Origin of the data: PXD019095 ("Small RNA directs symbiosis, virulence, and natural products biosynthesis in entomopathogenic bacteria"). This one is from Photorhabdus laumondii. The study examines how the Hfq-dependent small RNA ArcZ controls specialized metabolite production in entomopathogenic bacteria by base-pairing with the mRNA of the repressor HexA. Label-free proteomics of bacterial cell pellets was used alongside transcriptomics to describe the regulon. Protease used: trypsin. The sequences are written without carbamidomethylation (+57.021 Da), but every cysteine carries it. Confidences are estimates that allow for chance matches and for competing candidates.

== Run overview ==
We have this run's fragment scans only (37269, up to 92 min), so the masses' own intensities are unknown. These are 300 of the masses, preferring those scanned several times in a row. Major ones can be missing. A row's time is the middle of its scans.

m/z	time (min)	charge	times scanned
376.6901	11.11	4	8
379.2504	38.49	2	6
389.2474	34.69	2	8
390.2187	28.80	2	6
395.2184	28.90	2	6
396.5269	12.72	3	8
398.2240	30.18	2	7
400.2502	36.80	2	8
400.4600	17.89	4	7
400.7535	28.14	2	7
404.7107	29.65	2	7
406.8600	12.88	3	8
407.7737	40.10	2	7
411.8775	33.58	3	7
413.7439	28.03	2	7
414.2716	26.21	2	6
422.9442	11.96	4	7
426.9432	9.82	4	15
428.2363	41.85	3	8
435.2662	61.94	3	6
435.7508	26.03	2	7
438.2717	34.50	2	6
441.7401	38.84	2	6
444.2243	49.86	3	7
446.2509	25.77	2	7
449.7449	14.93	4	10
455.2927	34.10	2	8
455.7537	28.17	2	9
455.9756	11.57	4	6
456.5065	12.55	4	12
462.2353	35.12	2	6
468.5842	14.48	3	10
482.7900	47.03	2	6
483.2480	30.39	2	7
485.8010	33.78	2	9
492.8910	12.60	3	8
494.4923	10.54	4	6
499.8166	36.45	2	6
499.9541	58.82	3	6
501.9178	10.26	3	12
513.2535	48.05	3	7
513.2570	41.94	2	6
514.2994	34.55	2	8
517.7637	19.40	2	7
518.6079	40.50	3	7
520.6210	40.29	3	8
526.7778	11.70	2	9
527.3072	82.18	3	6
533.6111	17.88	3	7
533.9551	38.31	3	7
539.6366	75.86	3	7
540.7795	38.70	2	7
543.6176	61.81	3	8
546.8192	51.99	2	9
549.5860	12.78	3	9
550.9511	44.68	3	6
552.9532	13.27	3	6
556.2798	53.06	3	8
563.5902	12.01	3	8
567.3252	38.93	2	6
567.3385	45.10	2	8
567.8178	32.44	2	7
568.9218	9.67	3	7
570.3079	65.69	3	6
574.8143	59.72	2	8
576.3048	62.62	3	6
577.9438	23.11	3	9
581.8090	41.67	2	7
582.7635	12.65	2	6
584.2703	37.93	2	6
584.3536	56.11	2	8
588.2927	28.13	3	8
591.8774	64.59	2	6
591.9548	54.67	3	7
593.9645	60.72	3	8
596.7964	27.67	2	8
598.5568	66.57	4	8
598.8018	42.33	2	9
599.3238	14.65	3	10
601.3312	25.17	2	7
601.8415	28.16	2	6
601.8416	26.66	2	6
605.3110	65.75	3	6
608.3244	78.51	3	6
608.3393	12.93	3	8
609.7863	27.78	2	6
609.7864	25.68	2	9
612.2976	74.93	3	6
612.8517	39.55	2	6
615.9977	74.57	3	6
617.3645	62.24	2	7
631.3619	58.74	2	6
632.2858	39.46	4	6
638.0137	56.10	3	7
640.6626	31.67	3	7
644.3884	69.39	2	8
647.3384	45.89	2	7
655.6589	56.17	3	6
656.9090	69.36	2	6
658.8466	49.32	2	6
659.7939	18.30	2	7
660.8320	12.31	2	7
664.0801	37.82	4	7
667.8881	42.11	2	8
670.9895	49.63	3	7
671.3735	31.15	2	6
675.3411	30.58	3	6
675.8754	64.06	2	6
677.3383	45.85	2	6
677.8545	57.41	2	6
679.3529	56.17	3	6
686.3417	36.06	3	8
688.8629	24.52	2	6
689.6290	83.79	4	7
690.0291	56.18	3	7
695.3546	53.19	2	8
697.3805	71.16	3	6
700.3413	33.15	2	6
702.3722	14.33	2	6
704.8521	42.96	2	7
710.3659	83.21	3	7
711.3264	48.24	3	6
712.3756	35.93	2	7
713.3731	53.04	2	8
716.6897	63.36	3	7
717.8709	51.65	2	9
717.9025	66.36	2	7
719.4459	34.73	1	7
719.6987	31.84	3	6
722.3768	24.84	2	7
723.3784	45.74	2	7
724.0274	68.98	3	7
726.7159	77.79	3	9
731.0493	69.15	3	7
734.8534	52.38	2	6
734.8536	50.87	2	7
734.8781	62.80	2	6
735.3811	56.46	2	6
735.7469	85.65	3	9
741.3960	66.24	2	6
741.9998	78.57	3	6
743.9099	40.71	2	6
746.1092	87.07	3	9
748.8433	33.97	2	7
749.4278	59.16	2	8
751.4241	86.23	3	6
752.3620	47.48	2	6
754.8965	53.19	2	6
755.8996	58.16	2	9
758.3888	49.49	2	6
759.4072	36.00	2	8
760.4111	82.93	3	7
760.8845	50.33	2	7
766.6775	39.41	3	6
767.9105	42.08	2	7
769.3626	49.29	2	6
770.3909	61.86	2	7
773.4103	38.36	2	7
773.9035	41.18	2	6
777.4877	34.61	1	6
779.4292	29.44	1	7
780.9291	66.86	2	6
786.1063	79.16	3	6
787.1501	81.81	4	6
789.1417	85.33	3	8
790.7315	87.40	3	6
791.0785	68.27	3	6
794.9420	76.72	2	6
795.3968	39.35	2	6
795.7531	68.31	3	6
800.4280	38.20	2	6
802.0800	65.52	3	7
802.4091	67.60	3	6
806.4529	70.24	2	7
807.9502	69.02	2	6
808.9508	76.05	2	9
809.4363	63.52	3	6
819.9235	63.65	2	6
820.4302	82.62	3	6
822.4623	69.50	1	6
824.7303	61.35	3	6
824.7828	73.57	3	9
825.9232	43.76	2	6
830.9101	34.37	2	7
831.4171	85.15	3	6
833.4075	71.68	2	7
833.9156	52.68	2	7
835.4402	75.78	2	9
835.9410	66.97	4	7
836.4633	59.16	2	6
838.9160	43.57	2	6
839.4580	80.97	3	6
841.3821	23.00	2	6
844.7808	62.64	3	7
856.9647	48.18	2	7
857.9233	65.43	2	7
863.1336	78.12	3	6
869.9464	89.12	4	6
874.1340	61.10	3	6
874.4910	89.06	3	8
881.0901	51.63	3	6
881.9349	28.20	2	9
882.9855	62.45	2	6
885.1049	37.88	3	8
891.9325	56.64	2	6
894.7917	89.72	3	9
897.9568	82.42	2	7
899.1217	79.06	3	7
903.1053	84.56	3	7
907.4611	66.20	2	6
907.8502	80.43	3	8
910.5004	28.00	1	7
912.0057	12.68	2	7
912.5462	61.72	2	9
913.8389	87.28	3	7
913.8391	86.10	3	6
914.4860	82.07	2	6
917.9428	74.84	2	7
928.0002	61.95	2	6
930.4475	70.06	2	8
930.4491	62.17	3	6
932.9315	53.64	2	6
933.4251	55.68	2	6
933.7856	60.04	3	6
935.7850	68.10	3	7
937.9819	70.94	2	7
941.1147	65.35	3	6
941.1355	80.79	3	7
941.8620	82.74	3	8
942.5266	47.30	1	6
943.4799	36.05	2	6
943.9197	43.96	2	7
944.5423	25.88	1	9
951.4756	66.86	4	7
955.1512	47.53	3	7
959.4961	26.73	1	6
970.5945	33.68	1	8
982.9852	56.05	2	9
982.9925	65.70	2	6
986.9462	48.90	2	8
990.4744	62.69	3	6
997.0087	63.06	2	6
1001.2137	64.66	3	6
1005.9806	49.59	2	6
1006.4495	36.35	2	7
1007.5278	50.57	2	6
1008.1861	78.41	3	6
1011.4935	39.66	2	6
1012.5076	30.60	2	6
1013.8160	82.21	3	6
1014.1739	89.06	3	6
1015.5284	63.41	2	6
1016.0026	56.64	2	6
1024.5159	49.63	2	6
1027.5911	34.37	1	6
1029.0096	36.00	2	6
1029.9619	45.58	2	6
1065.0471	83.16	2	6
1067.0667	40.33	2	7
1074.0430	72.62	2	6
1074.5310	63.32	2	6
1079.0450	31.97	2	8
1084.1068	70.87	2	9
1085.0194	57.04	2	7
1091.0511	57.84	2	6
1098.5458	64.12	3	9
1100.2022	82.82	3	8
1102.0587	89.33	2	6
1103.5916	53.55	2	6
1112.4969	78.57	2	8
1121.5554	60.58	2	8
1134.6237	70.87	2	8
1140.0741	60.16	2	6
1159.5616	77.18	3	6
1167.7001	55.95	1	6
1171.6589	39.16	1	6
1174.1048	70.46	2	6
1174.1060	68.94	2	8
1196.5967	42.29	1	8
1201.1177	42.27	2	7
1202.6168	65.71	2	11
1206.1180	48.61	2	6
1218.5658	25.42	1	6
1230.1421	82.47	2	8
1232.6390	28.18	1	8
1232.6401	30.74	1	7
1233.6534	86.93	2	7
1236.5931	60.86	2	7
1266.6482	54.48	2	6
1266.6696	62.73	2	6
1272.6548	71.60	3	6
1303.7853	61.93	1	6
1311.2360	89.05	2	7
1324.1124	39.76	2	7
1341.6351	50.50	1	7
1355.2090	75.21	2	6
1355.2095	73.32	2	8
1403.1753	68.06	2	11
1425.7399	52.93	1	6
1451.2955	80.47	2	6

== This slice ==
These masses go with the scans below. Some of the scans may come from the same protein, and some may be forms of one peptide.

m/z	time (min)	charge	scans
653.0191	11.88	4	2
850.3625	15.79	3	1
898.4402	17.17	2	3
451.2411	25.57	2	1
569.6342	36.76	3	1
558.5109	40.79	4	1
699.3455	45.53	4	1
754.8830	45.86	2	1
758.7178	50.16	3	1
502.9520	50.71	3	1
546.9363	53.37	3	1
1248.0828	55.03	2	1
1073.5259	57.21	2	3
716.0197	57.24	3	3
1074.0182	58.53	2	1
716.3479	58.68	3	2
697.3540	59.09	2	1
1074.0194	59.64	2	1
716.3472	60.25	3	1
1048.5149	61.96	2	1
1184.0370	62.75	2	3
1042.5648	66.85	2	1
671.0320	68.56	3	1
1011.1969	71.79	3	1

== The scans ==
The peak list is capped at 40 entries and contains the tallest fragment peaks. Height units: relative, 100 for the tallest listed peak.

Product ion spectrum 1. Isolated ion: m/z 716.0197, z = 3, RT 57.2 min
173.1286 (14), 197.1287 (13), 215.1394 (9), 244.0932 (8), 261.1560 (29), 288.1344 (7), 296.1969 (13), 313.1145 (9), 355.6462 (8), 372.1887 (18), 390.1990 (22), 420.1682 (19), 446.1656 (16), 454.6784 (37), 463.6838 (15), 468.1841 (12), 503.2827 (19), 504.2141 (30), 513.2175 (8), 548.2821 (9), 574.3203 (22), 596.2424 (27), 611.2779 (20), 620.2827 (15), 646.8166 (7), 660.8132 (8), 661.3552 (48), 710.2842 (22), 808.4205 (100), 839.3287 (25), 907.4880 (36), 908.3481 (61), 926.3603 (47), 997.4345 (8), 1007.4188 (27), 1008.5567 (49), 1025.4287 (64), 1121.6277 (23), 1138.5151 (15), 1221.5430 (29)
Peak assignments: 197.1287 LT-H2O internal, 215.1394 LT internal, 244.0932 NE internal, 261.1560 y2, 355.6462 b6++, 372.1887 y3-H2O, 390.1990 y3, 420.1682 b7++, 454.6784 b8-H2O++, 463.6838 b8++, 468.1841 b4, 503.2827 y4, 504.2141 b9-H2O++, 513.2175 b9++, 574.3203 y5, 596.2424 b5, 611.2779 b11-H2O++, 620.2827 b11++, 660.8132 b12-H2O++, 661.3552 y6, 710.2842 b6, 808.4205 y7, 839.3287 b7, 907.4880 y8, 908.3481 b8-H2O, 926.3603 b8, 997.4345 a9, 1007.4188 b9-H2O, 1025.4287 b9, 1121.6277 y10, 1138.5151 b10, 1221.5430 b11-H2O
Candidates, best first:
- HSNEQNESVLTVFSAIENK | 0.99
From: Transcriptional regulator LrhA (lrhA, A0A6L9JNX2)

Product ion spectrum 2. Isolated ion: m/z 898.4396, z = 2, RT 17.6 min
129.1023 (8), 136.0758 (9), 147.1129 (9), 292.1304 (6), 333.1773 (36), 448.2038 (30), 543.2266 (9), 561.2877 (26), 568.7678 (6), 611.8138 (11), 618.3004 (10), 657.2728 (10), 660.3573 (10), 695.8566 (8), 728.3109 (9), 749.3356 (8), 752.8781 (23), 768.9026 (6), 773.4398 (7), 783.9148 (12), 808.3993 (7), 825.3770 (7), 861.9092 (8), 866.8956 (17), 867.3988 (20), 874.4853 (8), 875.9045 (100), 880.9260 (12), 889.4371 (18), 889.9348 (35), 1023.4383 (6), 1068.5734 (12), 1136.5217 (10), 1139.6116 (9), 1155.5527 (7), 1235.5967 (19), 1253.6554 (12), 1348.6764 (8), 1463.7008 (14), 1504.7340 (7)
Peak assignments: 136.0758 imm Y, 292.1304 b3, 333.1773 y3, 752.8781 y13++, 808.3993 y15-NH3++, 889.4371 y8, 889.9348 p-NH3++, 1348.6764 y12, 1463.7008 b13, 1504.7340 y13
Candidates, best first:
- YAGRSFPQEQIDAASR | 0.40
- YAGRSFPQEQIADASR | 0.05
The order of two neighbouring residues is in doubt.
From: Amidinotransferase (GPY51_14310, A0A6L9JKY1), if the peptide is right

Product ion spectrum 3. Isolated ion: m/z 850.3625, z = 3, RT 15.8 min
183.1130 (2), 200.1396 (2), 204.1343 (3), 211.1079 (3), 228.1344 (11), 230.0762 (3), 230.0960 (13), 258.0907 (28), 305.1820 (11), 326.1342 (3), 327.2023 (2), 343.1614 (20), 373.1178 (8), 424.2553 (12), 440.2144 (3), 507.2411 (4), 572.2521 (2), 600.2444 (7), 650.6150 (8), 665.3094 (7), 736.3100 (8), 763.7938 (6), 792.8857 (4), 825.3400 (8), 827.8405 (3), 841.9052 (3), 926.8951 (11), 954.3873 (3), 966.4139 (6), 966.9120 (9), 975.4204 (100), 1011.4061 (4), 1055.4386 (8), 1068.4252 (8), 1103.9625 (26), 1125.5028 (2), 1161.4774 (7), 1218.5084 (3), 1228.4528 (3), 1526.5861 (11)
Peak assignments: 200.1396 a2, 204.1343 y2, 211.1079 b2-NH3, 228.1344 b2, 230.0762 ND internal, 230.0960 PC-CO internal, 258.0907 PC internal, 305.1820 y3, 326.1342 b3-NH3, 327.2023 PTK internal, 343.1614 b3, 373.1178 DPC internal, 424.2553 PPTK internal, 440.2144 b4, 507.2411 y5, 572.2521 a5, 600.2444 b5, 665.3094 y7, 736.3100 y21+++, 763.7938 y15++, 825.3400 y8, 827.8405 y16++, 926.8951 y18++, 954.3873 y9, 966.4139 y19-H2O++, 966.9120 y19-NH3++, 975.4204 y19++, 1011.4061 y10, 1055.4386 y20++, 1068.4252 y11, 1103.9625 y21++, 1161.4774 y22++, 1228.4528 y12, 1526.5861 y15
Candidates, best first:
- INDPCPPTKPSNCGGECGTSDTGK | 0.99
From: Calcium-mediated lectin domain-containing protein (GPY51_19835, A0A6L9JTI7)

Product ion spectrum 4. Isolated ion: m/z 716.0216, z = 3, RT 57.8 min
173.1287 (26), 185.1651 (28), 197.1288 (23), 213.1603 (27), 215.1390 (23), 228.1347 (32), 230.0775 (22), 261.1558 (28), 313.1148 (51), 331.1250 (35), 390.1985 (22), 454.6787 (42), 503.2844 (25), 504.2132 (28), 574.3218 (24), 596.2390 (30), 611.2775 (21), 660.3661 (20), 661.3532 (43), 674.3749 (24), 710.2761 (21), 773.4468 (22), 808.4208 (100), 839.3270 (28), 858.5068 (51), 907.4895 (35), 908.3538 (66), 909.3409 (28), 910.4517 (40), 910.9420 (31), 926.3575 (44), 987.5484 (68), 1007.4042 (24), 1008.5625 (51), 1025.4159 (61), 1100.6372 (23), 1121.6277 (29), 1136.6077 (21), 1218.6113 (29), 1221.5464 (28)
The same precursor as scan 1. The peaks in common include scan 1's y2, y3, y4, y5, y6, y7, y8 and y10.
Peak assignments: 185.1651 VL-CO internal, 197.1288 LT-H2O internal, 213.1603 VL internal, 215.1390 LT internal, 261.1558 y2, 313.1148 SNE-H2O internal, 331.1250 SNE internal, 390.1985 y3, 454.6787 b8-H2O++, 503.2844 y4, 504.2132 b9-H2O++, 574.3218 y5, 596.2390 b5, 611.2775 b11-H2O++, 661.3532 y6, 710.2761 b6, 808.4208 y7, 839.3270 b7, 907.4895 y8, 908.3538 b8-H2O, 909.3409 b8-NH3, 926.3575 b8, 1007.4042 b9-H2O, 1025.4159 b9, 1121.6277 y10, 1221.5464 b11-H2O
Candidates, best first:
- HSNEQNESVLTVFSAIENK | 0.99
From: Transcriptional regulator LrhA (lrhA, A0A6L9JNX2)

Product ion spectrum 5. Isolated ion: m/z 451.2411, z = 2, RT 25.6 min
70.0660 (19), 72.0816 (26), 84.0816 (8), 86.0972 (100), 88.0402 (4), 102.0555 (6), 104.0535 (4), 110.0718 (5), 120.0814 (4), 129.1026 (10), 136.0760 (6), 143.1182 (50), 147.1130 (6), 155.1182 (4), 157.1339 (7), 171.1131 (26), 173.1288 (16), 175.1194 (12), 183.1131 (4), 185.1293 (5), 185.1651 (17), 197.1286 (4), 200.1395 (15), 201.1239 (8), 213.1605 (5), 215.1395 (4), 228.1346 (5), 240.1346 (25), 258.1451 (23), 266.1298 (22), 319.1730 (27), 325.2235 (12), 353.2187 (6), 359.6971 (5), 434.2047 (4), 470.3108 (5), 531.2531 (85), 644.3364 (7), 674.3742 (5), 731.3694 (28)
Peak assignments: 70.0660 imm P, 86.0972 imm L/I, 88.0402 imm D, 143.1182 a2, 171.1131 b2, 173.1288 LS-CO internal, 175.1194 y1, 183.1131 LS-H2O internal, 201.1239 LS internal, 240.1346 b3-H2O, 258.1451 b3, 266.1298 y5++, 319.1730 y3, 353.2187 b4-H2O, 434.2047 y4, 531.2531 y5, 644.3364 y6, 731.3694 y7
Candidates, best first:
- GLSLPDSGR | 0.99
From: Biotin carboxylase (GPY51_15505, A0A6L9JR98)

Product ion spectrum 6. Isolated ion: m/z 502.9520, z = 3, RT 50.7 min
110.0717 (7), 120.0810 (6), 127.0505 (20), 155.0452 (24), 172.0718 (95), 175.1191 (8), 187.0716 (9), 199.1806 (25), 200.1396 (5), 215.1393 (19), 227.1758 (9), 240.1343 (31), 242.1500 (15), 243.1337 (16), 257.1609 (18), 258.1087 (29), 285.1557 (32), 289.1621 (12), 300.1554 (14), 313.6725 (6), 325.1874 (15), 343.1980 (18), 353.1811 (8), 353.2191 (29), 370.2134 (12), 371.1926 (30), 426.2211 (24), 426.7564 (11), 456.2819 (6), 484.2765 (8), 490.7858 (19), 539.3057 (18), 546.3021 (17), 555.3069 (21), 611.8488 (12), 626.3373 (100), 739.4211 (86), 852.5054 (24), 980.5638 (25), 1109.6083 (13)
Peak assignments: 110.0717 imm H, 155.0452 b2-NH3, 172.0718 b2, 175.1191 y1, 187.0716 EG internal, 199.1806 II-CO internal, 215.1393 IE-CO internal, 227.1758 II internal, 242.1500 GAI internal, 243.1337 IE internal, 257.1609 a3, 258.1087 EGA internal, 285.1557 b3, 289.1621 y2, 300.1554 IEG internal, 313.6725 y5++, 370.2134 y6++, 371.1926 IEGA internal, 426.2211 y3, 426.7564 y7++, 490.7858 y9++, 539.3057 y4, 546.3021 y10-H2O++, 555.3069 y10++, 611.8488 y11++, 626.3373 y5, 739.4211 y6, 852.5054 y7, 980.5638 y9, 1109.6083 y10
Candidates, best first:
- GNIIEGAIISLHNR | 0.99
From: Calcium-mediated lectin domain-containing protein (GPY51_19835, A0A6L9JTI7)

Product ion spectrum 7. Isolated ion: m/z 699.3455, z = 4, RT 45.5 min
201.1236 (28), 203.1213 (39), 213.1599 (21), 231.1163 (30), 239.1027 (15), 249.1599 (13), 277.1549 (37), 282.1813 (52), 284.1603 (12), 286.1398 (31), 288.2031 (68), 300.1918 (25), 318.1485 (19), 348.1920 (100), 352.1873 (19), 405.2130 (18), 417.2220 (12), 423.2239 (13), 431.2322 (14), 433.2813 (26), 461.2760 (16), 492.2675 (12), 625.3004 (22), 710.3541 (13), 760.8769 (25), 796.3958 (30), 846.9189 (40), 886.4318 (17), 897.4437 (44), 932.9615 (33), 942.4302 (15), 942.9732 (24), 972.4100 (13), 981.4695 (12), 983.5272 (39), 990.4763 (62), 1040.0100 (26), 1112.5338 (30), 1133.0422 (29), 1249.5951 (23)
Peak assignments: 201.1236 b2, 203.1213 VM-CO internal, 231.1163 VM internal, 282.1813 b3-H2O, 286.1398 VGE internal, 288.2031 y2, 300.1918 b3, 318.1485 SVM internal, 417.2220 SVMV internal, 431.2322 b4, 625.3004 y11++, 710.3541 y13++, 760.8769 y14++, 796.3958 y15++, 846.9189 y16++, 897.4437 y17++, 932.9615 y18++, 942.4302 y8, 981.4695 y19-H2O++, 990.4763 y19++, 1040.0100 y20++, 1112.5338 y10, 1133.0422 y22++, 1249.5951 y11
Candidates, best first:
- ISVMVGEVDATTATGIHGLSGEHEDIR | 0.99
From: ADP-ribose pyrophosphatase (GPY51_09700, A0A6L9JMM3)

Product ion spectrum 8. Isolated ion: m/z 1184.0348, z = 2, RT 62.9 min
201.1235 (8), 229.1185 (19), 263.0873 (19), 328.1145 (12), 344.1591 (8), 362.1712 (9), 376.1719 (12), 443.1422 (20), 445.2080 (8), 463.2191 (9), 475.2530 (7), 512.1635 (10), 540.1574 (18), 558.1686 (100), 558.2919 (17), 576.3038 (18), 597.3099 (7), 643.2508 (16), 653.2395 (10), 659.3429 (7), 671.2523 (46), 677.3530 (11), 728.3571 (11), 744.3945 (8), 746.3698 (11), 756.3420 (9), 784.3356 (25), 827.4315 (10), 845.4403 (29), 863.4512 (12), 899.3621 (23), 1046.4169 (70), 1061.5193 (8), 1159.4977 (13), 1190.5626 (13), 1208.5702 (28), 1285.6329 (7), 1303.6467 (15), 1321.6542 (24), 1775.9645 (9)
Peak assignments: 201.1235 DI-CO internal, 229.1185 DI internal, 263.0873 y2, 328.1145 PDD internal, 344.1591 b3-H2O, 362.1712 b3, 376.1719 y3, 443.1422 PDDD internal, 445.2080 b4-H2O, 463.2191 b4, 475.2530 PYTI internal, 558.1686 PDDDD internal, 558.2919 b5-H2O, 576.3038 b5, 659.3429 b6-H2O, 671.2523 PDDDDI internal, 677.3530 b6, 746.3698 b7-H2O, 845.4403 b8-H2O, 863.4512 b8, 1046.4169 y9, 1061.5193 b10-H2O, 1159.4977 y10, 1190.5626 b11-H2O, 1208.5702 b11, 1303.6467 b12-H2O, 1321.6542 b12
Candidates, best first:
- TPYTITSVSEELPDDDDIIDE | 0.90
From: Transcriptional regulator LrhA (lrhA, A0A6L9JNX2)

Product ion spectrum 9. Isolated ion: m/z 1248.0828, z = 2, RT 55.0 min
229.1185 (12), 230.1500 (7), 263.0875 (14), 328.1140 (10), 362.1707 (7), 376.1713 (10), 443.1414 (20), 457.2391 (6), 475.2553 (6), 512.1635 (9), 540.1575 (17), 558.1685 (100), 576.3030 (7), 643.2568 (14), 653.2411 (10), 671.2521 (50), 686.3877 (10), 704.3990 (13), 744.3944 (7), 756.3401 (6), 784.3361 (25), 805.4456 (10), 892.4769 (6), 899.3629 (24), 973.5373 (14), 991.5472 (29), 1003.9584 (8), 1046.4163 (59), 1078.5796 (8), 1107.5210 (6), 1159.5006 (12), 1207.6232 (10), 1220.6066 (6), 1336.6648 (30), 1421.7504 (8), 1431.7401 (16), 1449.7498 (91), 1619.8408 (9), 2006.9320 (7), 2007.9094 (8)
Compared with scan 8, this peptide measures about 128.10 Da heavier. Recurring here: scan 8's y2, y3, y9 and y10. Shifted by that mass: scan 8's b5 to 704.3990 (b6 here), b6 to 805.4456 (b7 here), b8 to 991.5472 (b9 here), b11 to 1336.6648 (b12 here), b12 to 1449.7498 (b13 here).
Peak assignments: 229.1185 DI internal, 230.1500 b2, 263.0875 y2, 328.1140 PDD internal, 362.1707 TPY internal, 376.1713 y3, 443.1414 PDDD internal, 475.2553 PYTI internal, 558.1685 PDDDD internal, 576.3030 PYTIT internal, 671.2521 PDDDDI internal, 686.3877 b6-H2O, 704.3990 b6, 805.4456 b7, 892.4769 b8, 973.5373 b9-H2O, 991.5472 b9, 1003.9584 b18++, 1046.4163 y9, 1078.5796 b10, 1159.5006 y10, 1207.6232 b11, 1336.6648 b12, 1421.7504 a13, 1431.7401 b13-H2O, 1449.7498 b13
Candidates, best first:
- KTPYTITSVSEELPDDDDIIDE | 0.99
From: Transcriptional regulator LrhA (lrhA, A0A6L9JNX2)

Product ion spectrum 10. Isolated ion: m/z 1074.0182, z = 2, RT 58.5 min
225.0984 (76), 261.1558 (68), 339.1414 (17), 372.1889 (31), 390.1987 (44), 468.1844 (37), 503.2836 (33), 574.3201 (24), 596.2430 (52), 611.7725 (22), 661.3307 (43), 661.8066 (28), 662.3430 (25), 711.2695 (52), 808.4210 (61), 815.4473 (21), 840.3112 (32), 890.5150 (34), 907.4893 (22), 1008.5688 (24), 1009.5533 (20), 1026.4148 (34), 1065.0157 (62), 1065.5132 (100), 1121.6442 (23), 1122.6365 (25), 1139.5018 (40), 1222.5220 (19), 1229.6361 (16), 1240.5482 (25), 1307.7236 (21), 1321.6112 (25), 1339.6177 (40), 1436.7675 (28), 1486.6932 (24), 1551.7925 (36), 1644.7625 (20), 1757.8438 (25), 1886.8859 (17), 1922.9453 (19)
Against scan 4, this peptide measures about 0.98 Da heavier. The peaks in common include scan 4's b5, y2, y3, y4, y5, y7 and y8. Moved by the same mass: scan 4's b6 to 711.2695, b7 to 840.3112, b9 to 1026.4148.
Peak assignments: 225.0984 b2, 261.1558 y2, 339.1414 b3, 372.1889 y3-H2O, 390.1987 y3, 468.1844 b4, 503.2836 y4, 574.3201 y5, 596.2430 b5, 611.7725 b11-H2O++, 711.2695 b6, 808.4210 y7, 840.3112 b7, 907.4893 y8, 1026.4148 b9, 1065.0157 p-H2O++, 1065.5132 p-NH3++, 1139.5018 b10, 1240.5482 b11, 1307.7236 y12, 1321.6112 b12-H2O, 1339.6177 b12, 1436.7675 y13, 1486.6932 b13, 1551.7925 y14, 1644.7625 b15, 1757.8438 b16, 1886.8859 b17, 1922.9453 y17
Candidates, best first:
- HSNEQN[Deamidated]ESVLTVFSAIENK | 0.99
From: Transcriptional regulator LrhA (lrhA, A0A6L9JNX2)

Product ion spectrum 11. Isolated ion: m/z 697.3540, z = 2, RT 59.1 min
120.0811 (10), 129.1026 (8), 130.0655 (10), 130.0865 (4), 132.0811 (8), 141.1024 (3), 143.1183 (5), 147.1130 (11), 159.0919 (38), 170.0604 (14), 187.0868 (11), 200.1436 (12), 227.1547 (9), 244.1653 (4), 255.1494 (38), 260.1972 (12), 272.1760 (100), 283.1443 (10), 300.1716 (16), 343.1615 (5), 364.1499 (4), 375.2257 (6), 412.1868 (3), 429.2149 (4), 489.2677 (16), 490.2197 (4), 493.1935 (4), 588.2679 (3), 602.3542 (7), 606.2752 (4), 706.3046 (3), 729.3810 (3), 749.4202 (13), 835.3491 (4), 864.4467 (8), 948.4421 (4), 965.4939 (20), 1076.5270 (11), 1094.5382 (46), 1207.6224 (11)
Peak assignments: 120.0811 imm F, 129.1026 y1-H2O, 130.0865 y1-NH3, 147.1130 y1, 159.0919 imm W, 260.1972 y2, 272.1760 a2, 300.1716 b2, 343.1615 IND internal, 364.1499 TDF internal, 375.2257 y3, 429.2149 b3, 489.2677 y4, 493.1935 ETDF internal, 602.3542 y5, 749.4202 y6, 864.4467 y7, 965.4939 y8, 1076.5270 y9-H2O, 1094.5382 y9, 1207.6224 y10
Candidates, best first:
- WIETDFINDIK | 0.99
From: Biotin carboxylase (GPY51_15505, A0A6L9JR98)

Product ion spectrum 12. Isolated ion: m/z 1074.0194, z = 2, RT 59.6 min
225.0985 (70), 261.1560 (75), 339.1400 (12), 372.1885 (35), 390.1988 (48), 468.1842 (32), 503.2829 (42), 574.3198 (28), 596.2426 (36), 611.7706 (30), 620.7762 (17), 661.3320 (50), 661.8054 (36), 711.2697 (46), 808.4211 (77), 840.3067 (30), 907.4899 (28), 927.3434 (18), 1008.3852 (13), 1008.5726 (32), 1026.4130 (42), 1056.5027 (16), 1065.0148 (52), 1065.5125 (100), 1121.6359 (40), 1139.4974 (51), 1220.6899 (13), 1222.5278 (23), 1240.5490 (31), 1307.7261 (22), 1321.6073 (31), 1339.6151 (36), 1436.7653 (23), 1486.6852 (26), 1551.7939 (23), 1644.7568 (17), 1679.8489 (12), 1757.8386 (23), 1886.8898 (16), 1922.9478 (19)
The same precursor as scan 10. Recurring here: that scan's y4, y5, y7, y8, y12, y13, y14 and y17.
Peak assignments: 225.0985 b2, 261.1560 y2, 339.1400 b3, 372.1885 y3-H2O, 390.1988 y3, 468.1842 b4, 503.2829 y4, 574.3198 y5, 596.2426 b5, 611.7706 b11-H2O++, 620.7762 b11++, 711.2697 b6, 808.4211 y7, 840.3067 b7, 907.4899 y8, 927.3434 b8, 1026.4130 b9, 1065.0148 p-H2O++, 1065.5125 p-NH3++, 1139.4974 b10, 1220.6899 y11, 1222.5278 b11-H2O, 1240.5490 b11, 1307.7261 y12, 1321.6073 b12-H2O, 1339.6151 b12, 1436.7653 y13, 1486.6852 b13, 1551.7939 y14, 1644.7568 b15, 1679.8489 y15, 1757.8386 b16, 1886.8898 b17, 1922.9478 y17
Candidates, best first:
- HSNEQN[Deamidated]ESVLTVFSAIENK | 0.98
From: Transcriptional regulator LrhA (lrhA, A0A6L9JNX2)

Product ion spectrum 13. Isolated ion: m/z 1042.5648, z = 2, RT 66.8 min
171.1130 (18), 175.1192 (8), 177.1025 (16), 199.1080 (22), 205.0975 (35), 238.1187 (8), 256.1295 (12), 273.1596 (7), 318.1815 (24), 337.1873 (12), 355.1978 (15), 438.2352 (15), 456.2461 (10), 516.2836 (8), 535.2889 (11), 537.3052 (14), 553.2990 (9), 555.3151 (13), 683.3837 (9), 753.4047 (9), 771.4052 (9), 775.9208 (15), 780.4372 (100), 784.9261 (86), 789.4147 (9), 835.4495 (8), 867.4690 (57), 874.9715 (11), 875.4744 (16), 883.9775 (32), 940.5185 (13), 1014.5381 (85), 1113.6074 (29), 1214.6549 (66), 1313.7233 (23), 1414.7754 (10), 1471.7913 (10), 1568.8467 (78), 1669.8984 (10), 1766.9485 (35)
Peak assignments: 171.1130 GI internal, 175.1192 y1, 177.1025 a2, 199.1080 PT internal, 205.0975 b2, 238.1187 TPG-H2O internal, 256.1295 TPG internal, 318.1815 b3, 355.1978 PGTV internal, 456.2461 PGTVT internal, 516.2836 b5, 553.2990 PTPGTV internal, 555.3151 PGTVTV internal, 683.3837 y7, 771.4052 b8, 775.9208 y16-H2O++, 780.4372 y8, 784.9261 y16++, 835.4495 y17++, 867.4690 y9, 874.9715 y18-H2O++, 875.4744 y18-H2O++ isotope, 883.9775 y18++, 940.5185 y19++, 1014.5381 y10, 1113.6074 y11, 1214.6549 y12, 1313.7233 y13, 1414.7754 y14, 1471.7913 y15, 1568.8467 y16, 1669.8984 y17, 1766.9485 y18
Candidates, best first:
- GFLPTPGTVTVFSPPSGPGIR | 0.99
From: Biotin carboxylase (GPY51_15505, A0A6L9JR98)

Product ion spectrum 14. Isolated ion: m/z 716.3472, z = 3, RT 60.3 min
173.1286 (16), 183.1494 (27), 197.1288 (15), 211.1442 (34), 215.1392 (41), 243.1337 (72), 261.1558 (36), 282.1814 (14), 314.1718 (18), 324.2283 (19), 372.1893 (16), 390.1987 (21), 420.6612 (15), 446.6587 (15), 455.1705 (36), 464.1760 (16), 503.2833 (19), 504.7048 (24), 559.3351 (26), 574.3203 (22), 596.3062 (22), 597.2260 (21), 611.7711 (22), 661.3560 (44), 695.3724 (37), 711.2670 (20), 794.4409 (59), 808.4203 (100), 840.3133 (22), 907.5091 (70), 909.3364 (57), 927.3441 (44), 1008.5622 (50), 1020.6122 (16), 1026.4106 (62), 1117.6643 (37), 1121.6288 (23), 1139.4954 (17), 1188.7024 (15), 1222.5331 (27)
The same neutral mass as scan 10, at another charge, but 2 min later. A modification may sit on another residue here, which would move the fragments between the two sites. Shared peaks include scan 10's b7, b9, b10, y2, y3, y4, y5 and y7.
Peak assignments: 197.1288 LT-H2O internal, 215.1392 LT internal, 243.1337 IE internal, 261.1558 y2, 314.1718 AIE internal, 372.1893 y3-H2O, 390.1987 y3, 420.6612 b7++, 455.1705 b8-H2O++, 464.1760 b8++, 503.2833 y4, 504.7048 b9-H2O++, 574.3203 y5, 597.2260 b5, 611.7711 b11-H2O++, 661.3560 y6, 711.2670 b6, 808.4203 y7, 840.3133 b7, 909.3364 b8-H2O, 927.3441 b8, 1026.4106 b9, 1121.6288 y10, 1139.4954 b10, 1222.5331 b11-H2O
Candidates, best first:
- HSN[Deamidated]EQNESVLTVFSAIENK | 0.75
- HSNEQ[Deamidated]NESVLTVFSAIENK | 0.10
- HSNEQN[Deamidated]ESVLTVFSAIENK | 0.05
The site of the modification is ambiguous.
From: Transcriptional regulator LrhA (lrhA, A0A6L9JNX2)

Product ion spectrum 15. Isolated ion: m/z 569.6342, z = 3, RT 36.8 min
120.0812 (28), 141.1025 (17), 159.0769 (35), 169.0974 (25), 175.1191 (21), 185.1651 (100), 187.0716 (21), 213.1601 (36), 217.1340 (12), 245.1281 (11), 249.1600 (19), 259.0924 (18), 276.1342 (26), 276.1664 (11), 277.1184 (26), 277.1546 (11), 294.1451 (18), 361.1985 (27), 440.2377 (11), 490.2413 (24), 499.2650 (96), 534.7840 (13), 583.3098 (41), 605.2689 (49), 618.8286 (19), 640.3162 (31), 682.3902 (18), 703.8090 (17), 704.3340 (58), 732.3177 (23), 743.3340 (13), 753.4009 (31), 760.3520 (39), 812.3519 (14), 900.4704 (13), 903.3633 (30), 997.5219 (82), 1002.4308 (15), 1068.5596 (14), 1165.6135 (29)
Peak assignments: 120.0812 imm F, 141.1025 AP-CO internal, 169.0974 AP internal, 175.1191 y1, 185.1651 a2, 213.1601 b2, 217.1340 PF-CO internal, 245.1281 PF internal, 259.0924 EE internal, 440.2377 y3, 499.2650 y8++, 534.7840 y9++, 583.3098 y10++, 618.8286 y11++, 640.3162 y5, 753.4009 y6, 900.4704 y7, 997.5219 y8, 1068.5596 y9, 1165.6135 y10
Candidates, best first:
- LVEEAPAPFLAEHQR | 0.99
From: Biotin carboxylase (GPY51_15505, A0A6L9JR98)

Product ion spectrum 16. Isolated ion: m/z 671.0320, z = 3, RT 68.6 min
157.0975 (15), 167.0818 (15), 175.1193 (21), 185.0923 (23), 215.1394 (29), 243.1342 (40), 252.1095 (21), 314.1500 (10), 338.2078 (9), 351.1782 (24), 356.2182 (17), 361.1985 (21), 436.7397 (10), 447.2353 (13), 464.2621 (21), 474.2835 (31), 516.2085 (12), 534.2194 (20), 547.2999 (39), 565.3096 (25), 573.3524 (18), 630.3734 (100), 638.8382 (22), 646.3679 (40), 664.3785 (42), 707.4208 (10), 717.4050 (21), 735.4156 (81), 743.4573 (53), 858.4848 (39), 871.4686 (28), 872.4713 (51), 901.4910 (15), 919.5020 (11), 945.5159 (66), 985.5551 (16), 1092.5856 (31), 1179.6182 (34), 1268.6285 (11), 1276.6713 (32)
Peak assignments: 157.0975 GV internal, 167.0818 PS-H2O internal, 175.1193 y1, 185.0923 PS internal, 215.1394 LT internal, 252.1095 b2, 351.1782 b3, 361.1985 y2, 447.2353 b4-NH3, 464.2621 b4, 474.2835 y3, 534.2194 PSFSD internal, 547.2999 b5-H2O, 565.3096 b5, 573.3524 y4, 630.3734 y5, 638.8382 y11++, 646.3679 b6-H2O, 664.3785 b6, 707.4208 a7, 717.4050 b7-H2O, 735.4156 b7, 743.4573 y6, 858.4848 y7, 901.4910 b9-H2O, 919.5020 b9, 945.5159 y8, 1092.5856 y9, 1179.6182 y10, 1268.6285 b12, 1276.6713 y11
Candidates, best first:
- HNVLTVAPSFSDLGVIWR | 0.99
From: Calcium-mediated lectin domain-containing protein (GPY51_19835, A0A6L9JTI7)

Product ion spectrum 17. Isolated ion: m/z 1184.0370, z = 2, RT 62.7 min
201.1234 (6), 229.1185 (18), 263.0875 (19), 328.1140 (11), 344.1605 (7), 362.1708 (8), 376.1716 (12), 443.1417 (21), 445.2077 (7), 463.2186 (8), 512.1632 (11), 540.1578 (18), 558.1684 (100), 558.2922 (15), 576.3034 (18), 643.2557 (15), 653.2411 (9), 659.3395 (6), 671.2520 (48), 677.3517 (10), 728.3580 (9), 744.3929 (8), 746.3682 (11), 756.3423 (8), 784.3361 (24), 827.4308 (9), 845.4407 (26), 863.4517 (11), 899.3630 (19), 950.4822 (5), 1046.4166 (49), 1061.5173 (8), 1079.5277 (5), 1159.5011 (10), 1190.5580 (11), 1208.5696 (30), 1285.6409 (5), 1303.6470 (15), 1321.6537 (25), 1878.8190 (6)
The same precursor as scan 8 and at about the same time. Shared peaks include scan 8's b6, b8, b11, b12, y2, y3, y9 and y10.
Peak assignments: 201.1234 DI-CO internal, 229.1185 DI internal, 263.0875 y2, 328.1140 PDD internal, 344.1605 b3-H2O, 362.1708 b3, 376.1716 y3, 443.1417 PDDD internal, 445.2077 b4-H2O, 463.2186 b4, 558.1684 PDDDD internal, 558.2922 b5-H2O, 576.3034 b5, 659.3395 b6-H2O, 671.2520 PDDDDI internal, 677.3517 b6, 746.3682 b7-H2O, 845.4407 b8-H2O, 863.4517 b8, 950.4822 b9, 1046.4166 y9, 1061.5173 b10-H2O, 1079.5277 b10, 1159.5011 y10, 1190.5580 b11-H2O, 1208.5696 b11, 1303.6470 b12-H2O, 1321.6537 b12, 1878.8190 b17
Candidates, best first:
- TPYTITSVSEELPDDDDIIDE | 0.99
From: Transcriptional regulator LrhA (lrhA, A0A6L9JNX2)

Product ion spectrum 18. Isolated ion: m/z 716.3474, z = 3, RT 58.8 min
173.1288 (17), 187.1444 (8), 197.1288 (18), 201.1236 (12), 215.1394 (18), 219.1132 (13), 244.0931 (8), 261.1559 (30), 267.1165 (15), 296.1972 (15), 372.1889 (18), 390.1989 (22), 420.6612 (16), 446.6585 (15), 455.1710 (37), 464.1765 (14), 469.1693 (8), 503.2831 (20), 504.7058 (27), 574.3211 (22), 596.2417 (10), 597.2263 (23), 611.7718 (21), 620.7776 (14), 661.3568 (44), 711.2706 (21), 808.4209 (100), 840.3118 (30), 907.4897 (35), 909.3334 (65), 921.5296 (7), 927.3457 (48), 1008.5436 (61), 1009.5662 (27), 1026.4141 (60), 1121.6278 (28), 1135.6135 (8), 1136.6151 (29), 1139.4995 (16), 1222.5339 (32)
The same neutral mass as scan 10, at another charge and at about the same time. A modification may sit on another residue here, which would move the fragments between the two sites. Recurring here: scan 10's b9, b10, y2, y3, y4, y5, y7 and y8.
Peak assignments: 173.1288 TV-CO internal, 187.1444 LT-CO internal, 197.1288 LT-H2O internal, 201.1236 TV internal, 215.1394 LT internal, 244.0931 NE internal, 261.1559 y2, 372.1889 y3-H2O, 390.1989 y3, 420.6612 b7++, 455.1710 b8-H2O++, 464.1765 b8++, 469.1693 b4, 503.2831 y4, 504.7058 b9-H2O++, 574.3211 y5, 597.2263 b5, 611.7718 b11-H2O++, 620.7776 b11++, 661.3568 y6, 711.2706 b6, 808.4209 y7, 840.3118 b7, 907.4897 y8, 909.3334 b8-H2O, 927.3457 b8, 1008.5436 y9, 1026.4141 b9, 1121.6278 y10, 1139.4995 b10, 1222.5339 b11-H2O
Candidates, best first:
- HSN[Deamidated]EQNESVLTVFSAIENK | 0.85
- HSNEQN[Deamidated]ESVLTVFSAIENK | 0.05
The site of the modification is ambiguous.
From: Transcriptional regulator LrhA (lrhA, A0A6L9JNX2)

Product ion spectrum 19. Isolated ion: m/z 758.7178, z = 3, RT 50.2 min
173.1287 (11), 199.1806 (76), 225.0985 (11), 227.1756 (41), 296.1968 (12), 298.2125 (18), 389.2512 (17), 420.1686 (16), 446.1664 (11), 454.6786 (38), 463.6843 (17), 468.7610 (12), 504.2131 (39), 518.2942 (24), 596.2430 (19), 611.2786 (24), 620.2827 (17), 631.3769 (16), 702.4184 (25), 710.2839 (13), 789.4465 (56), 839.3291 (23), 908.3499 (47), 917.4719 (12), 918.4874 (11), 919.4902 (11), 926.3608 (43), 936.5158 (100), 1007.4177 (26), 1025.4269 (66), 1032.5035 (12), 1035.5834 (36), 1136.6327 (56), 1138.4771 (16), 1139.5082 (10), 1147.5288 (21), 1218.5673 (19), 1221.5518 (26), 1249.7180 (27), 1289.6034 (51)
Against scan 4, this peptide measures about 128.09 Da heavier. Shared peaks include that scan's b5, b6, b7, b8 and b9. Shifted by that mass: that scan's y2 to 389.2512 (y3 here), y3 to 518.2942 (y4 here), y4 to 631.3769 (y5 here), y5 to 702.4184 (y6 here), y6 to 789.4465 (y7 here).
Peak assignments: 225.0985 b2, 389.2512 y3, 420.1686 b7++, 454.6786 b8-H2O++, 463.6843 b8++, 468.7610 y8++, 504.2131 b9-H2O++, 518.2942 y4, 596.2430 b5, 611.2786 b11-H2O++, 620.2827 b11++, 631.3769 y5, 702.4184 y6, 710.2839 b6, 789.4465 y7, 839.3291 b7, 908.3499 b8-H2O, 919.4902 y8-NH3, 926.3608 b8, 936.5158 y8, 1007.4177 b9-H2O, 1025.4269 b9, 1035.5834 y9, 1136.6327 y10, 1221.5518 b11-H2O, 1249.7180 y11
Candidates, best first:
- HSNEQNESVLTVFSAIENKK | 0.99
From: Transcriptional regulator LrhA (lrhA, A0A6L9JNX2)

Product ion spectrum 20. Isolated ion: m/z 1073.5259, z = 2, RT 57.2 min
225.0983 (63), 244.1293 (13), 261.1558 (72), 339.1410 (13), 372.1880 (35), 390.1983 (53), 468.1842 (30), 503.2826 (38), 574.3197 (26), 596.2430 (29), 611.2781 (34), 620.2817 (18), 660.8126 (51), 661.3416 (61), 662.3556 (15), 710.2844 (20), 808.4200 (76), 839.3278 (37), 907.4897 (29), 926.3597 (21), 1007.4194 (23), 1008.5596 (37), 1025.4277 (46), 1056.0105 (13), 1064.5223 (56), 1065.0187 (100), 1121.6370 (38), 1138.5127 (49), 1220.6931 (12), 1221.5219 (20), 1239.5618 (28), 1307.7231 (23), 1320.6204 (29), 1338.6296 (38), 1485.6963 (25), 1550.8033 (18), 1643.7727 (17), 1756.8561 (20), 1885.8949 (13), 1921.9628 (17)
The same neutral mass as scan 1, at another charge and at about the same time. Shared peaks include that scan's b10, b11++, y2, y3, y4, y5, y7 and y8.
Peak assignments: 225.0983 b2, 244.1293 y2-NH3, 261.1558 y2, 339.1410 b3, 372.1880 y3-H2O, 390.1983 y3, 468.1842 b4, 503.2826 y4, 574.3197 y5, 596.2430 b5, 611.2781 b11-H2O++, 620.2817 b11++, 660.8126 b12-H2O++, 710.2844 b6, 808.4200 y7, 839.3278 b7, 907.4897 y8, 926.3597 b8, 1007.4194 b9-H2O, 1025.4277 b9, 1064.5223 p-H2O++, 1065.0187 p-NH3++, 1138.5127 b10, 1220.6931 y11, 1239.5618 b11, 1307.7231 y12, 1320.6204 b12-H2O, 1338.6296 b12, 1485.6963 b13, 1550.8033 y14, 1643.7727 b15, 1756.8561 b16, 1885.8949 b17, 1921.9628 y17
Candidates, best first:
- HSNEQNESVLTVFSAIENK | 0.98
From: Transcriptional regulator LrhA (lrhA, A0A6L9JNX2)

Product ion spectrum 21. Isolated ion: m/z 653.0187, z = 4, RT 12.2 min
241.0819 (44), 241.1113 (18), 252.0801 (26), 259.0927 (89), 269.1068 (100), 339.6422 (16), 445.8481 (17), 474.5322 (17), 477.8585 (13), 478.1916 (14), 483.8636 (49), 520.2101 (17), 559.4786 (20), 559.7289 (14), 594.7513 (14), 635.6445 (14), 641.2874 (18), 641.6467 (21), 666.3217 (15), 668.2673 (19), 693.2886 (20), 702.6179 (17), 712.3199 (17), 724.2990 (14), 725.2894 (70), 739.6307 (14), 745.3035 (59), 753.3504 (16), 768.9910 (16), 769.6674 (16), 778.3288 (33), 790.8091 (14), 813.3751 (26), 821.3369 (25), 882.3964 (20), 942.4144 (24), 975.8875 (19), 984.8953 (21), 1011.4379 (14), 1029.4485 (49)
Peak assignments: none made
Candidates, best first: unidentified

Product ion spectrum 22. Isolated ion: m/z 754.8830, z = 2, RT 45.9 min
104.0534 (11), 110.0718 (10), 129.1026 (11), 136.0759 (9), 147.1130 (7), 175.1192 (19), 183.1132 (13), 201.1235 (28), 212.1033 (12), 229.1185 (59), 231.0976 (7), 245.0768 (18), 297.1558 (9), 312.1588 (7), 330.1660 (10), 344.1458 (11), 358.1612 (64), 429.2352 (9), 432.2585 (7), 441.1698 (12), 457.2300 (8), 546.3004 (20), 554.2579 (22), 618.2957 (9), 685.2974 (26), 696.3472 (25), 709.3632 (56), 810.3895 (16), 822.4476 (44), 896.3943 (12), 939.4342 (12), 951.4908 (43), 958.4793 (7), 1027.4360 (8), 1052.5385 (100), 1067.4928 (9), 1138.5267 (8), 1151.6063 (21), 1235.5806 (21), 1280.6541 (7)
Peak assignments: 136.0759 imm Y, 175.1192 y1, 201.1235 a2, 229.1185 b2, 231.0976 TE internal, 245.0768 DE internal, 330.1660 a3, 344.1458 DEV internal, 358.1612 b3, 429.2352 a4, 432.2585 y4, 457.2300 b4, 546.3004 y5, 709.3632 y6, 822.4476 y7, 951.4908 y8, 1052.5385 y9, 1151.6063 y10, 1235.5806 b11, 1280.6541 y11
Candidates, best first:
- LDEVTELYNSAVR | 0.99
From: Biotin carboxylase (GPY51_15505, A0A6L9JR98)
Probably mixed in: SSHELMPNMPAQENPFNYR, charge 3, m/z 754.67; its peaks: 441.1698 b4, 554.2579 b5, 685.2974 b6, 696.3472 y5, 810.3895 y6, 896.3943 b8, 939.4342 y7, 1027.4360 b9, 1067.4928 y8, 1138.5267 y9

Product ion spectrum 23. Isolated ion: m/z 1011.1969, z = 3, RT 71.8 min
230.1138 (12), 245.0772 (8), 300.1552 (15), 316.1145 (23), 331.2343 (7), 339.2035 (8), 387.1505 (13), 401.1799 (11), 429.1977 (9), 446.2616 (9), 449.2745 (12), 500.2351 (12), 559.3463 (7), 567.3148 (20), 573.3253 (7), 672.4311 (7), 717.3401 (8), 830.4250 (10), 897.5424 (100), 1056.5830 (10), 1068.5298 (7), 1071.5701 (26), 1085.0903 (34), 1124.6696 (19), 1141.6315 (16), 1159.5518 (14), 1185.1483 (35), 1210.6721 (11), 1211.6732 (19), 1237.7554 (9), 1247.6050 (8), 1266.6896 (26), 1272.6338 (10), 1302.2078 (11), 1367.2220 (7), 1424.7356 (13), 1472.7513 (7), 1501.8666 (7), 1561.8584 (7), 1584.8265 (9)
Peak assignments: 245.0772 DE internal, 300.1552 b3, 316.1145 ADE internal, 331.2343 y3, 339.2035 IPQ internal, 387.1505 ADEA internal, 429.1977 b4, 446.2616 y4, 449.2745 y8++, 500.2351 b5, 559.3463 y5, 567.3148 PQLLD internal, 672.4311 y6, 897.5424 y8, 1056.5830 y19++, 1085.0903 y20++, 1124.6696 y10, 1141.6315 y21++, 1185.1483 y22++, 1237.7554 y11, 1247.6050 b12, 1266.6896 y23++, 1302.2078 y24++, 1501.8666 y13
Candidates, best first:
- LADEAYSLGGNRPADTYLNIPQLLDIAK | 0.99
From: Biotin carboxylase (GPY51_15505, A0A6L9JR98)

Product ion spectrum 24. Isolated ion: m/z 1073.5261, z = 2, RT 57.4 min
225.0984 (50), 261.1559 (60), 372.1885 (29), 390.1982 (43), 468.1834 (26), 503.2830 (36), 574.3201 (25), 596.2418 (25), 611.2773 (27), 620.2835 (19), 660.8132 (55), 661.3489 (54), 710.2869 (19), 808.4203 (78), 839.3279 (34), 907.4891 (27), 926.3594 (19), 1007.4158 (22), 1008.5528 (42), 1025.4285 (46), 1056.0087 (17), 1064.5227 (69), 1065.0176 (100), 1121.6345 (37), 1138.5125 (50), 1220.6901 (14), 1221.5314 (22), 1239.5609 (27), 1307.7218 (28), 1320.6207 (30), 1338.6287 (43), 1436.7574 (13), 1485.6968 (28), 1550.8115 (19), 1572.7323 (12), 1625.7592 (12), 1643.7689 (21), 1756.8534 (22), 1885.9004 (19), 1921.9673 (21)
The same neutral mass as scan 1, at another charge and at about the same time. Shared peaks include that scan's b11++, y2, y3, y4, y5, y6, y7 and y8.
Peak assignments: 225.0984 b2, 261.1559 y2, 372.1885 y3-H2O, 390.1982 y3, 468.1834 b4, 503.2830 y4, 574.3201 y5, 596.2418 b5, 611.2773 b11-H2O++, 620.2835 b11++, 660.8132 b12-H2O++, 661.3489 y6, 710.2869 b6, 808.4203 y7, 839.3279 b7, 907.4891 y8, 926.3594 b8, 1007.4158 b9-H2O, 1025.4285 b9, 1064.5227 p-H2O++, 1065.0176 p-NH3++, 1138.5125 b10, 1220.6901 y11, 1239.5609 b11, 1307.7218 y12, 1320.6207 b12-H2O, 1338.6287 b12, 1436.7574 y13, 1485.6968 b13, 1550.8115 y14, 1572.7323 b14, 1625.7592 b15-H2O, 1643.7689 b15, 1756.8534 b16, 1885.9004 b17, 1921.9673 y17
Candidates, best first:
- HSNEQNESVLTVFSAIENK | 0.99
From: Transcriptional regulator LrhA (lrhA, A0A6L9JNX2)

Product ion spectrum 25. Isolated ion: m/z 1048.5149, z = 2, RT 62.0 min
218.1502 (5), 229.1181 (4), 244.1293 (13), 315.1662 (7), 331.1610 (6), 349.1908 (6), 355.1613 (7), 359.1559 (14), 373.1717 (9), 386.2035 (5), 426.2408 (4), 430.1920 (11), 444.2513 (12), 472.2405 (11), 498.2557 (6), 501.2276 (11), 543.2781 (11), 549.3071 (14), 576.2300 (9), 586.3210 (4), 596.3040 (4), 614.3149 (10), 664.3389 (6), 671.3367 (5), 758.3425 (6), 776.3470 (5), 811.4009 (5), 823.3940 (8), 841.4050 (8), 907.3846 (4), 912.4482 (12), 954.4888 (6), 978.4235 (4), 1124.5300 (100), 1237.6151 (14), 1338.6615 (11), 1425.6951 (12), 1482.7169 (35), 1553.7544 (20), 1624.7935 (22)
Peak assignments: 218.1502 y2, 229.1181 b2, 244.1293 SGV internal, 315.1662 SGVA internal, 349.1908 y3, 355.1613 b4-H2O, 359.1559 DSGV internal, 373.1717 b4, 444.2513 a5, 472.2405 b5, 543.2781 b6, 549.3071 y5, 576.2300 PDTFD internal, 586.3210 a7, 596.3040 b7-H2O, 614.3149 b7, 664.3389 y6, 671.3367 b8, 811.4009 y7, 841.4050 b10-H2O, 912.4482 y8, 954.4888 b11-H2O, 1124.5300 y10, 1237.6151 y11, 1338.6615 y12, 1425.6951 y13, 1482.7169 y14, 1553.7544 y15, 1624.7935 y16
Candidates, best first:
- LDSGVAAGSTIPDTFDSLMAK | 0.99
From: Biotin carboxylase (GPY51_15505, A0A6L9JR98)

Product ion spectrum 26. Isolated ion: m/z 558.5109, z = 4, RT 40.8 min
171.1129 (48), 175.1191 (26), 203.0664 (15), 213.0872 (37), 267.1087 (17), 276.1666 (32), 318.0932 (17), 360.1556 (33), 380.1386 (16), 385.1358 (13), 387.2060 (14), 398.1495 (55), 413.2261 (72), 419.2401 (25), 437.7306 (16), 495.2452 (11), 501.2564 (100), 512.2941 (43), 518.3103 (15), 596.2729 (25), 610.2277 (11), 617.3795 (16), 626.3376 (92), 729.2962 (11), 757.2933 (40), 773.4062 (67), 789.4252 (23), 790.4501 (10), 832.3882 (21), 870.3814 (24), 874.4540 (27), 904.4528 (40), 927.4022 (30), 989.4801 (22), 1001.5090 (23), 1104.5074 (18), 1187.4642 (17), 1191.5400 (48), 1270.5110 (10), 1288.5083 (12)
Peak assignments: 171.1129 b2, 175.1191 y1, 203.0664 SD internal, 213.0872 PD internal, 267.1087 EH internal, 276.1666 y2, 318.0932 SDD internal, 360.1556 VME internal, 380.1386 MEH-H2O internal, 387.2060 y6++, 398.1495 MEH internal, 413.2261 y3, 437.7306 y7++, 495.2452 y8++, 512.2941 y4, 596.2729 y10++, 626.3376 y5, 773.4062 y6, 832.3882 y14++, 874.4540 y7, 927.4022 b8, 989.4801 y8, 1104.5074 y9, 1191.5400 y10
Candidates, best first:
- AVMEHPDFISDDTFNVHTR | 0.99
From: Biotin carboxylase (GPY51_15505, A0A6L9JR98)
Probably mixed in: IPDGDVVPFR, charge 2, m/z 557.80; its peaks: 419.2401 y3, 518.3103 y4, 617.3795 y5, 789.4252 y7, 904.4528 y8, 1001.5090 y9

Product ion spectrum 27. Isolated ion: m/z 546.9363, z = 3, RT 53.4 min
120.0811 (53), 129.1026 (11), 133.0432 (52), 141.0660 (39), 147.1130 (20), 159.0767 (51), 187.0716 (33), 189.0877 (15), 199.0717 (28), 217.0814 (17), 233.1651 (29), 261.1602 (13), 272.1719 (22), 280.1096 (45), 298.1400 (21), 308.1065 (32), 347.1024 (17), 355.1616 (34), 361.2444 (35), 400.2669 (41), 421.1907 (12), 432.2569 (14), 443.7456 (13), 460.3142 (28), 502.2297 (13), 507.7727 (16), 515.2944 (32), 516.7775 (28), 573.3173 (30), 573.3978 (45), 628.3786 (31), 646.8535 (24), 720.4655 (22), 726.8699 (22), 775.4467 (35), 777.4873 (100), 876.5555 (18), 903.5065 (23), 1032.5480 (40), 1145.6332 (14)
Peak assignments: 120.0811 imm F, 133.0432 imm C(cam), 159.0767 a2, 187.0716 b2, 233.1651 FI-CO internal, 261.1602 FI internal, 272.1719 y2, 280.1096 CF-CO internal, 308.1065 CF internal, 347.1024 b3, 400.2669 y3, 421.1907 CFI internal, 443.7456 y7-NH3++, 507.7727 y8-H2O++, 515.2944 y4, 516.7775 y8++, 573.3173 y9++, 628.3786 y5, 646.8535 y10++, 726.8699 y11++, 775.4467 y6, 903.5065 y7, 1032.5480 y8, 1145.6332 y9
Candidates, best first:
- GECFIEQFLDKPR | 0.99
From: Biotin carboxylase (GPY51_15505, A0A6L9JR98)
Probably mixed in: ESVGFLVTIK, charge 2, m/z 546.82; its peaks: 147.1130 y1, 217.0814 b2, 361.2444 y3, 460.3142 y4, 573.3978 y5, 720.4655 y6, 777.4873 y7, 876.5555 y8

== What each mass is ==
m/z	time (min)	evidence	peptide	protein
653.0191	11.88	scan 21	unknown	-
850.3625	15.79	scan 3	INDPCPPTKPSNCGGECGTSDTGK	Calcium-mediated lectin domain-containing protein (A0A6L9JTI7)
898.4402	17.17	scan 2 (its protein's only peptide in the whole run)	YAGRSFPQEQIDAASR (only a guess)	Amidinotransferase (A0A6L9JKY1), if the peptide is right (rests on one peptide)
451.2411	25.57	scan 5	GLSLPDSGR	Biotin carboxylase (A0A6L9JR98)
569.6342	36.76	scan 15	LVEEAPAPFLAEHQR	Biotin carboxylase (A0A6L9JR98)
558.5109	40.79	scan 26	AVMEHPDFISDDTFNVHTR	Biotin carboxylase (A0A6L9JR98)
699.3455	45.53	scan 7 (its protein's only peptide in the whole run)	ISVMVGEVDATTATGIHGLSGEHEDIR	ADP-ribose pyrophosphatase (A0A6L9JMM3) (rests on one peptide)
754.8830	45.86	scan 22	LDEVTELYNSAVR	Biotin carboxylase (A0A6L9JR98)
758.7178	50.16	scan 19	HSNEQNESVLTVFSAIENKK	lrhA
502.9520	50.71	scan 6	GNIIEGAIISLHNR	Calcium-mediated lectin domain-containing protein (A0A6L9JTI7)
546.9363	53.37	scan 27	GECFIEQFLDKPR	Biotin carboxylase (A0A6L9JR98)
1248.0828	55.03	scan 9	KTPYTITSVSEELPDDDDIIDE	lrhA
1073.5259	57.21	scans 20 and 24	HSNEQNESVLTVFSAIENK	lrhA
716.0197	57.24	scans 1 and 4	HSNEQNESVLTVFSAIENK	lrhA
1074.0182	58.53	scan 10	HSNEQN[Deamidated]ESVLTVFSAIENK	lrhA
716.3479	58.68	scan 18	HSN[Deamidated]EQNESVLTVFSAIENK (site uncertain)	lrhA
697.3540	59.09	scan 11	WIETDFINDIK	Biotin carboxylase (A0A6L9JR98)
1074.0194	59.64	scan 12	HSNEQN[Deamidated]ESVLTVFSAIENK	lrhA
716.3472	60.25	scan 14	HSN[Deamidated]EQNESVLTVFSAIENK (site uncertain)	lrhA
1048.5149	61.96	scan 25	LDSGVAAGSTIPDTFDSLMAK	Biotin carboxylase (A0A6L9JR98)
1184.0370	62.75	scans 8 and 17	TPYTITSVSEELPDDDDIIDE	lrhA
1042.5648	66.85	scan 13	GFLPTPGTVTVFSPPSGPGIR	Biotin carboxylase (A0A6L9JR98)
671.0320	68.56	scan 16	HNVLTVAPSFSDLGVIWR	Calcium-mediated lectin domain-containing protein (A0A6L9JTI7)
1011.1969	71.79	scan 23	LADEAYSLGGNRPADTYLNIPQLLDIAK	Biotin carboxylase (A0A6L9JR98)

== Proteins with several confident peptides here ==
- Scans 1, 4, 8, 9, 10, 12, 14, 17, 18, 19, 20 and 24: 4 peptides of Transcriptional regulator LrhA (lrhA, A0A6L9JNX2). These scans cover residues 269-309 of its 309 residues.
- Scans 3, 6 and 16: 3 peptides of Calcium-mediated lectin domain-containing protein (GPY51_19835, A0A6L9JTI7). These scans cover residues 38-55, 132-145 and 188-211 of its 320 residues.
- Scans 5, 11, 13, 15, 22, 23, 25, 26 and 27: 9 peptides of Biotin carboxylase (GPY51_15505, A0A6L9JR98). These scans cover residues 50-77, 180-192, 201-213, 244-258, 352-393, 429-458 and 494-502 of its 590 residues.